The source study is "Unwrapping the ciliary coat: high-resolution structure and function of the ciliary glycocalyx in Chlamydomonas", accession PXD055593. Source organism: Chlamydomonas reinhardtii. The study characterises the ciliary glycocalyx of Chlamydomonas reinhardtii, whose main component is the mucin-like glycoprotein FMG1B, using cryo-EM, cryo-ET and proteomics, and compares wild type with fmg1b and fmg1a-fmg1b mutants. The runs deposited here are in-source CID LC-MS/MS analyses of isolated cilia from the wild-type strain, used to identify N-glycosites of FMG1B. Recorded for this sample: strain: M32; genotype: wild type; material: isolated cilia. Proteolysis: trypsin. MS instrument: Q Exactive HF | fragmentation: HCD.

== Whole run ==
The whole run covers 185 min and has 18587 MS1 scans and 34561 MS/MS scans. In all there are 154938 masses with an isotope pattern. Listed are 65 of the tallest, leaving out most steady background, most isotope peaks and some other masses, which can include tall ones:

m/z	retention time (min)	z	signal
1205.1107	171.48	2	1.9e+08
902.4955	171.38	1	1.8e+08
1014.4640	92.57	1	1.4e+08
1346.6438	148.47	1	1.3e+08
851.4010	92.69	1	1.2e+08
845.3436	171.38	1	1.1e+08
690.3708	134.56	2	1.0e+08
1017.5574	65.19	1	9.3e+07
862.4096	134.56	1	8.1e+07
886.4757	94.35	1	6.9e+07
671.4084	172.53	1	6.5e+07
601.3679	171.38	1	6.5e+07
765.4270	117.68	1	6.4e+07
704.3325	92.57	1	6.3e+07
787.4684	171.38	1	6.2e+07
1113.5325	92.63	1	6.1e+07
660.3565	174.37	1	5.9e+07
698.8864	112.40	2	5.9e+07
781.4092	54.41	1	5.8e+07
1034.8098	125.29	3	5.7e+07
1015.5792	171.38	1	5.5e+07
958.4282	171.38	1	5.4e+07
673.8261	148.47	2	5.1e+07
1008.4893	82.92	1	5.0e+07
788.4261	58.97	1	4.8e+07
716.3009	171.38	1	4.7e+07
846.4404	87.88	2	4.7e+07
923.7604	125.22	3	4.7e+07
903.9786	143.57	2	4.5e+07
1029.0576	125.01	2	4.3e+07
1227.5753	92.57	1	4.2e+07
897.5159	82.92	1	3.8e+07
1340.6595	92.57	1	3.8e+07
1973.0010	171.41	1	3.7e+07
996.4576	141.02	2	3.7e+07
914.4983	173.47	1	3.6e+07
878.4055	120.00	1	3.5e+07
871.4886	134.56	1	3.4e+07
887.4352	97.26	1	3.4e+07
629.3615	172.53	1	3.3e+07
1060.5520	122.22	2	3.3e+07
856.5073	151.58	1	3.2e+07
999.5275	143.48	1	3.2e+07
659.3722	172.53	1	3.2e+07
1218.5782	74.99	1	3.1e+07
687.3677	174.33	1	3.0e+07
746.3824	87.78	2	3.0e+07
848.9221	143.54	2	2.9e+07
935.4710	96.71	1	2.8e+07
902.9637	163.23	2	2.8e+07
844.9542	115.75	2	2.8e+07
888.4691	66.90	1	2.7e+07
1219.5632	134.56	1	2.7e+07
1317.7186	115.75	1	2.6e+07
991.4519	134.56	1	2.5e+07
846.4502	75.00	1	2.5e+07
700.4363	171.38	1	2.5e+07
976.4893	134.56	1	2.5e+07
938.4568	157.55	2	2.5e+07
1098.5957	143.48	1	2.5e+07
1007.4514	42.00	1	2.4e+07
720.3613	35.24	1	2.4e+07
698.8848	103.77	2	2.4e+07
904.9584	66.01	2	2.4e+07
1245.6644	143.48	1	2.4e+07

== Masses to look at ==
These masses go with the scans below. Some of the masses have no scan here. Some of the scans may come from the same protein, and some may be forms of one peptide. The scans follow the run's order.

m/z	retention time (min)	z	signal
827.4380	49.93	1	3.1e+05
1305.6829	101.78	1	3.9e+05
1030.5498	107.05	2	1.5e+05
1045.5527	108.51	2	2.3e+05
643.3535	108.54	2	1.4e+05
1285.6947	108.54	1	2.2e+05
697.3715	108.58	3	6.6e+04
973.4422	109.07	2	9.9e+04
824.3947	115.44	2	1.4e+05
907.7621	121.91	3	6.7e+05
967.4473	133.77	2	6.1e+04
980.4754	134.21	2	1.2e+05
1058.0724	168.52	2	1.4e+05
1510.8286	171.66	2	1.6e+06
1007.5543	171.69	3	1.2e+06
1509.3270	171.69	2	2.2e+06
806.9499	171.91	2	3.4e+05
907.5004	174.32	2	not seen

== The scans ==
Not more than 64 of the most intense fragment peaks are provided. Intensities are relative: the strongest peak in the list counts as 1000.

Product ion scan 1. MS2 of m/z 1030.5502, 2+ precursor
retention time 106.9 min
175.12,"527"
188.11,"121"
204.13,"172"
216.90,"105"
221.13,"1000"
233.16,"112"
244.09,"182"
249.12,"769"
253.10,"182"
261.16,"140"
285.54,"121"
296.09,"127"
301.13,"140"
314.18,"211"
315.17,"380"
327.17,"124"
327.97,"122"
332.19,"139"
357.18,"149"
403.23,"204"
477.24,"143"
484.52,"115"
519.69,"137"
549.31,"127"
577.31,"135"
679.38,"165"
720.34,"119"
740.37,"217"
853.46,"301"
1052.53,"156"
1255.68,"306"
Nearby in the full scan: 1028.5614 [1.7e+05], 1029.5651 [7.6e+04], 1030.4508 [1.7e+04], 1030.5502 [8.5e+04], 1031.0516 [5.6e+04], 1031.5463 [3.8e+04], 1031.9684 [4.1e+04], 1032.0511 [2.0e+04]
Labelled peaks:
- 204.13: y2
- 332.19: y3
- 403.23: y4
- 679.38: y6
- 1255.68: y11
- 249.12: b2
- 477.24: b4
- 314.18: y3-H2O
- 315.17: y3-NH3
- 221.13: a2
- 233.16: internal-FL-CO
- 244.09: internal-DQ
- 261.16: internal-FL
- 301.13: internal-HY
- 357.18: internal-LDQ
- 577.31: internal-PVKDH
- 740.37: internal-PVKDHY
Suggested sequence: TFLDQSLPVKDHYLAQGK, fairly high, 90%

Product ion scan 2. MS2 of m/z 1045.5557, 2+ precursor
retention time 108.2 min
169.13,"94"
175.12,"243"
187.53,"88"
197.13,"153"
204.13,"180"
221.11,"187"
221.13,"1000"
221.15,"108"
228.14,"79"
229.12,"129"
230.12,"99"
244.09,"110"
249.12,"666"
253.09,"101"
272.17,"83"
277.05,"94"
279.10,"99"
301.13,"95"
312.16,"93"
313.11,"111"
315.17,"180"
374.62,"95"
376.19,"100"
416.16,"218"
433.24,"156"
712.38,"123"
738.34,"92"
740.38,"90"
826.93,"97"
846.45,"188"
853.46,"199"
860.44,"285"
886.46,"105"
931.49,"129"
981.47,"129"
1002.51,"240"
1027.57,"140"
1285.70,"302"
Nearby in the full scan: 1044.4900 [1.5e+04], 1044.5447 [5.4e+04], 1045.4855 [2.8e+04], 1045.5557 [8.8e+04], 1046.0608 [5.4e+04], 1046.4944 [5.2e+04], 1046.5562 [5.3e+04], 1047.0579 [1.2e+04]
Labelled peaks:
- 204.13: y2
- 433.24: y4
- 846.45: y7
- 1285.70: y11
- 249.12: b2
- 315.17: y3-NH3
- 221.13: a2
- 169.13: internal-PV-CO
- 197.13: internal-PV
- 229.12: internal-LD
- 230.12: internal-TQ
- 244.09: internal-DQ
- 253.09: internal-DH
- 376.19: internal-FLD
- 416.16: internal-DHY
Suggested sequence: TFLDQSLPVKDHYLTQGK, fairly high, 90%

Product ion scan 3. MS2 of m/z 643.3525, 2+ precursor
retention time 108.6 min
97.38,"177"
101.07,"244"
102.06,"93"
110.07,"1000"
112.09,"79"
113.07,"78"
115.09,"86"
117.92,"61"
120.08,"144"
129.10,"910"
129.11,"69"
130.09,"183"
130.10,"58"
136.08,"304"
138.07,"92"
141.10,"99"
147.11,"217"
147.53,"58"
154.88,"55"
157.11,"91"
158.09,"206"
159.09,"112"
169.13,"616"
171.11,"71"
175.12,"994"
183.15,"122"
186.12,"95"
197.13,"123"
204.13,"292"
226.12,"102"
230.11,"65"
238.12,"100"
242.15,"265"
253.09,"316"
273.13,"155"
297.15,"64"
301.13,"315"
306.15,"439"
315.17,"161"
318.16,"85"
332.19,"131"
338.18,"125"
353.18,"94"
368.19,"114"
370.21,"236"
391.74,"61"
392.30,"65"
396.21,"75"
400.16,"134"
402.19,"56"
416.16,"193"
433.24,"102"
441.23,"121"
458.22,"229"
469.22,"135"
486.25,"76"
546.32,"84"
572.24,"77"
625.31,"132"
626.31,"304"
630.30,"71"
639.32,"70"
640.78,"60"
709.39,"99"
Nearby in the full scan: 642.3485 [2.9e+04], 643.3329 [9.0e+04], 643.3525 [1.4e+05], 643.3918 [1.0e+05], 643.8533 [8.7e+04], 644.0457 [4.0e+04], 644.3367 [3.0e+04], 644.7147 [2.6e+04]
Labelled peaks:
- 147.11: y1
- 204.13: y2
- 332.19: y3
- 433.24: y4
- 546.32: y5
- 709.39: y6
- 197.13: b2
- 129.10: y1-H2O
- 130.09: y1-NH3
- 186.12: y2-H2O
- 315.17: y3-NH3
- 169.13: a2
- 416.16: internal-DHY
- 101.07: Imm-Q
- 110.07: Imm-H
- 136.08: Imm-Y
Suggested sequence: PVKDHYLTQGK, fairly high, 95%

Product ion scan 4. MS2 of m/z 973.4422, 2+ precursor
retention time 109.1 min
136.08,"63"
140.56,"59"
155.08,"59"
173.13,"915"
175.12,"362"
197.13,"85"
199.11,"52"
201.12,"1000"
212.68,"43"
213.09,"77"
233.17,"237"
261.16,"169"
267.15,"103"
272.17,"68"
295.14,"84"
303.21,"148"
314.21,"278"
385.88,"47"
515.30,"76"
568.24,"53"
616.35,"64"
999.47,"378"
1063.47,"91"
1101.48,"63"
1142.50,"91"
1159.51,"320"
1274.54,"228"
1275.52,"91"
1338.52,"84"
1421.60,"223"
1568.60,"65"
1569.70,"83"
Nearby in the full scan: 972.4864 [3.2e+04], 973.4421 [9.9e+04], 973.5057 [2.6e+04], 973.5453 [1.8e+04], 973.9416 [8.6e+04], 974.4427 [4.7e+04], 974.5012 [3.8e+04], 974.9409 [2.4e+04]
Labelled peaks:
- 175.12: y1
- 303.21: y2
- 1063.47: y8
- 1338.52: y10
- 201.12: b2
- 314.21: b3
- 999.47: y8-CH4SO
- 1159.51: y9-CH4SO
- 1274.54: y10-CH4SO
- 1421.60: y11-CH4SO
- 173.13: a2
- 233.17: internal-LF-CO
- 261.16: internal-LF
- 267.15: internal-FF-CO
- 295.14: internal-FF
Suggested sequence: TVLFFDC[+57.0215]PEEEM[+15.9949]EKR, fairly high, 90%

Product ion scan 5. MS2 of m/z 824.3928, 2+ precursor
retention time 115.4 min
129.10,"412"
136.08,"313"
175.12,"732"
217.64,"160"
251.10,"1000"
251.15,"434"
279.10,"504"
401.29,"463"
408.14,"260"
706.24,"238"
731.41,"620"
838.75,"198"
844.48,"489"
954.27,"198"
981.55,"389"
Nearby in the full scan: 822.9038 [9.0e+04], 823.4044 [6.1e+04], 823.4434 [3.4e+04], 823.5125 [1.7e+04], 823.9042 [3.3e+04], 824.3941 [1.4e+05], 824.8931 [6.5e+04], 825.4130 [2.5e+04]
Labelled peaks:
- 175.12: y1
- 401.29: y3
- 731.41: y7
- 844.48: y8
- 981.55: y9
- 279.10: b2
- 408.14: b3
- 251.10: a2
- 251.15: internal-HL
- 136.08: Imm-Y
Suggested sequence: DYEC[+57.0215]VHLSAGDLLR, high, 99%

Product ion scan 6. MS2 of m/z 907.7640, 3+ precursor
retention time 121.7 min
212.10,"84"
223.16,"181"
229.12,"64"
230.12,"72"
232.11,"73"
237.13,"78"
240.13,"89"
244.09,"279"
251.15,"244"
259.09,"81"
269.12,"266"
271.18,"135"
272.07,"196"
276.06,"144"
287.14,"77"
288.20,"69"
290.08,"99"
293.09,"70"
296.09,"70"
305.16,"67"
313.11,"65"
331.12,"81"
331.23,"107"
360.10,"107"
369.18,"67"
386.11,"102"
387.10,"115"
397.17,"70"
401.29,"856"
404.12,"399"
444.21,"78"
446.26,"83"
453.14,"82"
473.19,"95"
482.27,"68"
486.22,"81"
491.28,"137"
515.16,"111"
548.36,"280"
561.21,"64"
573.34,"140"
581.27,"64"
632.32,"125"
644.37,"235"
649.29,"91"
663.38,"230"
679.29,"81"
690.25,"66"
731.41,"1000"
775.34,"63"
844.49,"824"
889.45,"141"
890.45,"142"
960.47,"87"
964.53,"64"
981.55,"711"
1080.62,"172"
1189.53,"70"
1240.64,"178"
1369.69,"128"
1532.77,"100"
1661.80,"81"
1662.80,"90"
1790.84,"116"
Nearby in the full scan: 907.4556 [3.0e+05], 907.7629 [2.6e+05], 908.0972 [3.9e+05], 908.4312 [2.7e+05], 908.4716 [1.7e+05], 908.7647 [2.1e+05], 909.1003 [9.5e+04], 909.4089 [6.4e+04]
Labelled peaks:
- 288.20: y2
- 401.29: y3
- 573.34: y5
- 644.37: y6
- 731.41: y7
- 844.49: y8
- 981.55: y9
- 491.28: y9 2+
- 1080.62: y10
- 1240.64: y11
- 1369.69: y12
- 1532.77: y13
- 1661.80: y14
- 1790.84: y15
- 287.14: b3
- 690.25: b6
- 1189.53: b10
- 271.18: y2-NH3
- 964.53: y9-NH3
- 482.27: y9-H2O 2+
- 269.12: b3-H2O
- 212.10: internal-TQ-H2O
- 223.16: internal-HL-CO
- 229.12: internal-DL
- 230.12: internal-TQ
- 237.13: internal-VH
- 244.09: internal-DQ
- 251.15: internal-HL
- 259.09: internal-EE
- 272.07: internal-EC[+57.0215]-H2O
- 276.06: internal-C[+57.0215]D
- 290.08: internal-EC[+57.0215]
- 331.12: internal-SAGD
- 397.17: internal-C[+57.0215]VH
- 404.12: internal-QC[+57.0215]D
- 453.14: internal-YEC[+57.0215]
- 1662.80: y14 13C
Suggested sequence: GTQC[+57.0215]DQIKEEYEC[+57.0215]VHLSAGDLLR, high, 99%

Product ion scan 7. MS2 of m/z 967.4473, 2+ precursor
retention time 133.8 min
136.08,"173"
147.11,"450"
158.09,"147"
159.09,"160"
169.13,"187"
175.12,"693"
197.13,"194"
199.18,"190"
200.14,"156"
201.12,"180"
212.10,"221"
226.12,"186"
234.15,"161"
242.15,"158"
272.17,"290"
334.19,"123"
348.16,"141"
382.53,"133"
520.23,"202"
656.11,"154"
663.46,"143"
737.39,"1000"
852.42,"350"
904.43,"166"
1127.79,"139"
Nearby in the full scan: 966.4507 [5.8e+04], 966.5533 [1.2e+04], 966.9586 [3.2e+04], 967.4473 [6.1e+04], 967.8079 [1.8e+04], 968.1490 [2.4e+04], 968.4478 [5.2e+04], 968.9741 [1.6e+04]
Labelled peaks: no assignments
Suggested sequence: none found

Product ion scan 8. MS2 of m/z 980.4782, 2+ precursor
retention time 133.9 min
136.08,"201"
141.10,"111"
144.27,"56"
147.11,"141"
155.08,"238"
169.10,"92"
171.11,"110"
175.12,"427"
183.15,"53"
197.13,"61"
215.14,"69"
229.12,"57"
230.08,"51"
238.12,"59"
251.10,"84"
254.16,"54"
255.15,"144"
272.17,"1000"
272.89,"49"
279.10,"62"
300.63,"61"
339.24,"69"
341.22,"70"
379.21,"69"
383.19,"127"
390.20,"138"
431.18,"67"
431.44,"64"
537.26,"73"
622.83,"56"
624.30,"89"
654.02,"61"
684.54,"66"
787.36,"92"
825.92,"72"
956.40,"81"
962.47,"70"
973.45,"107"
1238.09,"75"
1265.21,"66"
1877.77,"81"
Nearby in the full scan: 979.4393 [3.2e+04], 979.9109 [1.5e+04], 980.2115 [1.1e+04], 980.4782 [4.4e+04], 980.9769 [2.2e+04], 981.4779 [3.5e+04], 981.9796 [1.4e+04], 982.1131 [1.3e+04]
Labelled peaks:
- 147.11: y1
- 390.20: y4
- 537.26: y5
- 624.30: y6
- 787.36: y7
- 973.45: y9
- 197.13: b2
- 136.08: Imm-Y
Suggested sequence: VPGLDYDQVSVYSFGGEK, fairly high, 90%

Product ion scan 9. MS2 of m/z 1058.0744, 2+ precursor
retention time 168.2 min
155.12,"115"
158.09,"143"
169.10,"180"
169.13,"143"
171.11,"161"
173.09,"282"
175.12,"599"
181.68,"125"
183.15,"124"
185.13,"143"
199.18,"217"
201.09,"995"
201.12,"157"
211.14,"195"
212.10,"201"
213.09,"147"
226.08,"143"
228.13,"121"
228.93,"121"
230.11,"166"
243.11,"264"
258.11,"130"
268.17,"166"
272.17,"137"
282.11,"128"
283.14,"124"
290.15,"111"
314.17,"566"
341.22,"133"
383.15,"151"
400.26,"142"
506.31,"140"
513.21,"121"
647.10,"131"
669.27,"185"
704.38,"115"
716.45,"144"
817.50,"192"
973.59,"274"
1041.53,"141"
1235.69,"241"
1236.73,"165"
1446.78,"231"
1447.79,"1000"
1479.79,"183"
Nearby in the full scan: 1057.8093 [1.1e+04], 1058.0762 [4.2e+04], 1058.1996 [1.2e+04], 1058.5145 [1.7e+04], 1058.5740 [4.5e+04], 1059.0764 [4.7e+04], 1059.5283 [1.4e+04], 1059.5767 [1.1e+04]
Labelled peaks:
- 175.12: y1
- 506.31: y4
- 716.45: y6
- 817.50: y7
- 973.59: y9
- 1446.78: y13
- 201.09: b2
- 314.17: b3
- 158.09: y1-NH3
- 173.09: a2
- 341.22: internal-LIN
Suggested sequence: AELINQPDNFGVTPLFLAR, fairly high, 90%

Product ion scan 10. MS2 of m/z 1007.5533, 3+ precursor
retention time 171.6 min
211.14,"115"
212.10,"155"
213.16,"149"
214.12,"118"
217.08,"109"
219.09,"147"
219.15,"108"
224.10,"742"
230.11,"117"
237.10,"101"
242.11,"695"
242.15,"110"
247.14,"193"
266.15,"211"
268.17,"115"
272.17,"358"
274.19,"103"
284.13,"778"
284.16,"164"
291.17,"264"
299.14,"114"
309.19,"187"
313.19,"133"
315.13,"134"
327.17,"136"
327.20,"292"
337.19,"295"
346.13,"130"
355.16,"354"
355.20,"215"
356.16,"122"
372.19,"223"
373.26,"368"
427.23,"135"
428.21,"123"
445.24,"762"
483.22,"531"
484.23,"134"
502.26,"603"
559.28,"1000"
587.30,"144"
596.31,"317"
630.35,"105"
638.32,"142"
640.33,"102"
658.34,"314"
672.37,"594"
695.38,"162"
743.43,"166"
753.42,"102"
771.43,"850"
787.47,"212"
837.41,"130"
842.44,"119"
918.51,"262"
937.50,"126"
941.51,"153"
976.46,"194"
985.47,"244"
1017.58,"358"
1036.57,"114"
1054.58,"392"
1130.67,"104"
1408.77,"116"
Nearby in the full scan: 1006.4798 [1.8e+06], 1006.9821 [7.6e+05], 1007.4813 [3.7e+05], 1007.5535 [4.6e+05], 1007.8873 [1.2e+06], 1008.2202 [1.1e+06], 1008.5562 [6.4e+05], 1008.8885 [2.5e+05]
Labelled peaks:
- 291.17: y3
- 445.24: y5
- 502.26: y6
- 559.28: y7
- 672.37: y8
- 918.51: y10
- 1017.58: y11
- 1130.67: y12
- 587.30: b5
- 658.34: b6
- 771.43: b7
- 1054.58: b10
- 1408.77: b14
- 753.42: b15 2+
- 427.23: y5-H2O
- 428.21: y5-NH3
- 214.12: y5-H2O 2+
- 327.17: b3-H2O
- 640.33: b6-H2O
- 937.50: b9-H2O
- 1036.57: b10-H2O
- 630.35: a6
- 743.43: a7
- 211.14: internal-LP
- 212.10: internal-GGP
- 213.16: internal-IV
- 217.08: internal-SE
- 219.15: internal-VF-CO
- 224.10: internal-PGS-H2O
- 242.11: internal-PGS
- 242.15: internal-QI
- 247.14: internal-VF
- 266.15: internal-PSV-H2O
- 284.13: internal-PAD
- 284.16: internal-PSV
- 299.14: internal-GPGS
- 313.19: internal-AQI
- 315.13: internal-DAQ
- 327.20: internal-VLGG
- 346.13: internal-SEE
- 355.16: internal-PADA
- 355.20: internal-PGSL
- 483.22: internal-PADAQ
- 596.31: internal-PADAQI
Suggested sequence: KSEEIALPSVPGSLPADAQIVFVLGGPGSGK, fairly high, 90%

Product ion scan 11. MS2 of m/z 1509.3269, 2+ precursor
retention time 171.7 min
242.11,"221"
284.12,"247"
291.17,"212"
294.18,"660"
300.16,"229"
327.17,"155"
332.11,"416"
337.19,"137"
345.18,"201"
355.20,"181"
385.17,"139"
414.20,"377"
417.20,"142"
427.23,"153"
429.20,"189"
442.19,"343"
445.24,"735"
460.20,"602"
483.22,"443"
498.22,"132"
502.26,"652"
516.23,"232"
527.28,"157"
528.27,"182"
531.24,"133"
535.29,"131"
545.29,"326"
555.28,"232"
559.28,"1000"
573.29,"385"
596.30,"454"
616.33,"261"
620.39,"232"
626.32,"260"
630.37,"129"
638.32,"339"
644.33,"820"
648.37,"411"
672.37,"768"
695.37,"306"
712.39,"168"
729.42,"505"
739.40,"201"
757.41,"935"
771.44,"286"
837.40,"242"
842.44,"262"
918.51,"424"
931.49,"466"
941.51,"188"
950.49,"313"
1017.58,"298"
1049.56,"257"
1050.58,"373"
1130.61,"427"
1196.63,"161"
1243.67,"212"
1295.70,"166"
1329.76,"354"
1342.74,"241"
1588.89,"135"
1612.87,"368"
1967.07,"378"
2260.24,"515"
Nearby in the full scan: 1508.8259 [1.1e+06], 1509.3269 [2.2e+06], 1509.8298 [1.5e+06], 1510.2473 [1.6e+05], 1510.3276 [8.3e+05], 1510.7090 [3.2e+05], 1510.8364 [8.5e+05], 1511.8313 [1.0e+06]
Labelled peaks:
- 291.17: y3
- 445.24: y5
- 502.26: y6
- 559.28: y7
- 672.37: y8
- 771.44: y9
- 918.51: y10
- 1017.58: y11
- 1329.76: y14
- 1612.87: y17
- 1967.07: y21
- 2260.24: y24
- 345.18: b3
- 460.20: b4
- 573.29: b5
- 644.33: b6
- 757.41: b7
- 1050.58: b10
- 427.23: y5-H2O
- 327.17: b3-H2O
- 442.19: b4-H2O
- 555.28: b5-H2O
- 626.32: b6-H2O
- 739.40: b7-H2O
- 545.29: a5
- 616.33: a6
- 729.42: a7
- 242.11: internal-PGS
- 284.12: internal-PAD
- 294.18: internal-PPV
- 300.16: internal-DIA
- 332.11: internal-SED
- 355.20: internal-PGSL
- 429.20: internal-EDIA
- 483.22: internal-PADAQ
- 535.29: internal-PPVPGS
- 596.30: internal-PADAQI
Suggested sequence: KSEDIALPPVPGSLPADAQIVFVLGGPGSGK selected as M+1, high, 99%

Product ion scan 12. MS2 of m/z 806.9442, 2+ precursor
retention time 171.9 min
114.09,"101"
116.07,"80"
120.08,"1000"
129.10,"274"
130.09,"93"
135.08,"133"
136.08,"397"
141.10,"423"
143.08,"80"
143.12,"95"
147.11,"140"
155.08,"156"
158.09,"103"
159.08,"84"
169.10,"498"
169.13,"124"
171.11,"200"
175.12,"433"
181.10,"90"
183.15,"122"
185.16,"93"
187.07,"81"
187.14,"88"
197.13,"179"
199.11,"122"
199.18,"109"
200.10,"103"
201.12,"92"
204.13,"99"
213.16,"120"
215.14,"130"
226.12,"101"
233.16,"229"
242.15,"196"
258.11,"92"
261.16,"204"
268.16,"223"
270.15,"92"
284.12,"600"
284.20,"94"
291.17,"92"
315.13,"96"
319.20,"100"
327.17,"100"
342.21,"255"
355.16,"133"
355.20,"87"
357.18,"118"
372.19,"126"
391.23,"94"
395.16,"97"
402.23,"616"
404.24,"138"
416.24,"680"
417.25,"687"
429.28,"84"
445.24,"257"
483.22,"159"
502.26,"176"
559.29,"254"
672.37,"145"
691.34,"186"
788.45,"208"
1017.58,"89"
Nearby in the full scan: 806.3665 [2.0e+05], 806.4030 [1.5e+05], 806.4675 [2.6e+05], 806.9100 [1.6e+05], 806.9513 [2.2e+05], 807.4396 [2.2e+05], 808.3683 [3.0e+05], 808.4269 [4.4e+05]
Against scan 10, the neutral mass is about 1407.76 Da lighter. Shared peaks include that scan's y3, y5, y6, y7, y8 and y11.
Labelled peaks:
- 147.11: y1
- 204.13: y2
- 291.17: y3
- 445.24: y5
- 502.26: y6
- 559.29: y7
- 672.37: y8
- 1017.58: y11
- 169.10: b2
- 284.12: b3
- 355.16: b4
- 483.22: b5
- 129.10: y1-H2O
- 130.09: y1-NH3
- 141.10: a2
- 327.17: a4
- 258.11: internal-ADA
- 315.13: internal-DAQ
- 417.25: internal-FVLG
- 120.08: Imm-F
Suggested sequence: PADAQIVFVLGGPGSGK, high, 99%

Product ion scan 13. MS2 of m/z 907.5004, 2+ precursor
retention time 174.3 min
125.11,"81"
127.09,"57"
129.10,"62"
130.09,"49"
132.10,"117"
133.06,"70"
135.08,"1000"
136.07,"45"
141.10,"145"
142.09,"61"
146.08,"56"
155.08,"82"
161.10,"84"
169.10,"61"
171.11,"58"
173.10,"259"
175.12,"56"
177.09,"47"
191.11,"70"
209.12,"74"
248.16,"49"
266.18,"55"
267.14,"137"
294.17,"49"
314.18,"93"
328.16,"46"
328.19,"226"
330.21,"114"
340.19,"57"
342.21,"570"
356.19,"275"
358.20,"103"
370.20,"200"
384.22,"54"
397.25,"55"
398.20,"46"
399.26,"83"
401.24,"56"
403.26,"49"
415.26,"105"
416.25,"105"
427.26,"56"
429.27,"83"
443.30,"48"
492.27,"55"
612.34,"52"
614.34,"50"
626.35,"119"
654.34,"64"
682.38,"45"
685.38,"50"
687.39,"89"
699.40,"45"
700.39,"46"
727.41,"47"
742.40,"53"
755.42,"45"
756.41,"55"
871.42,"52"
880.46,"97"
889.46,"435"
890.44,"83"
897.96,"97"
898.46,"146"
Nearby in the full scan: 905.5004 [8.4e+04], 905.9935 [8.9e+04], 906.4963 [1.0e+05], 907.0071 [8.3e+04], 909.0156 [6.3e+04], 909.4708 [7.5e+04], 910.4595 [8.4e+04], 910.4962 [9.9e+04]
Labelled peaks: no assignments
Suggested sequence: not identified

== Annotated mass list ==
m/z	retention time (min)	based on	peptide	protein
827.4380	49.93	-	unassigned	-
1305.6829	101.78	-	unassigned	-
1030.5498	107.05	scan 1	TFLDQSLPVKDHYLAQGK	adenylate kinase (A0A2K3E6L7)
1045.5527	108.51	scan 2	TFLDQSLPVKDHYLTQGK	adenylate kinase (A0A2K3E6L7)
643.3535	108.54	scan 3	PVKDHYLTQGK	adenylate kinase (A0A2K3E6L7)
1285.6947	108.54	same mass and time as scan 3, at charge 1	PVKDHYLTQGK	adenylate kinase (A0A2K3E6L7)
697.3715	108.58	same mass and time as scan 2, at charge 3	TFLDQSLPVKDHYLTQGK	adenylate kinase (A0A2K3E6L7)
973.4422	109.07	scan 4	TVLFFDC[+57.0215]PEEEM[+15.9949]EKR	adenylate kinase (A0A2K3E6L7)
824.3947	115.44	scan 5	DYEC[+57.0215]VHLSAGDLLR	adenylate kinase (A0A2K3E6L7)
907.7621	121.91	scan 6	GTQC[+57.0215]DQIKEEYEC[+57.0215]VHLSAGDLLR	adenylate kinase (A0A2K3E6L7)
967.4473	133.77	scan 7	unassigned	-
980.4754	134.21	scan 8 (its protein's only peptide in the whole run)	VPGLDYDQVSVYSFGGEK	Uncharacterized protein (A0A2K3DV21) (rests on one peptide)
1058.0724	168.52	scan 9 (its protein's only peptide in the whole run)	AELINQPDNFGVTPLFLAR	Uncharacterized protein (A8J7T3) (rests on one peptide)
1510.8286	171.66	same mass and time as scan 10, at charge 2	KSEEIALPSVPGSLPADAQIVFVLGGPGSGK	adenylate kinase (A0A2K3E6L7)
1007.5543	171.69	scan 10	KSEEIALPSVPGSLPADAQIVFVLGGPGSGK	adenylate kinase (A0A2K3E6L7)
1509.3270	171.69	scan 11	KSEDIALPPVPGSLPADAQIVFVLGGPGSGK selected as M+1	adenylate kinase (A0A2K3E6L7)
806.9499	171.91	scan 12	PADAQIVFVLGGPGSGK	adenylate kinase (A0A2K3E6L7)
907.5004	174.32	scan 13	unassigned	-

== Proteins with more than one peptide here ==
- Scans 1, 2, 3, 4, 5, 6, 10, 11 and 12: 9 peptides of adenylate kinase (CHLRE_01g029750v5, A0A2K3E6L7). These scans cover residues 58-74, 84-97, 165-179, 203-220, 514-536, 1081-1098, 1127-1157 and 1542-1572 of its 1747 residues.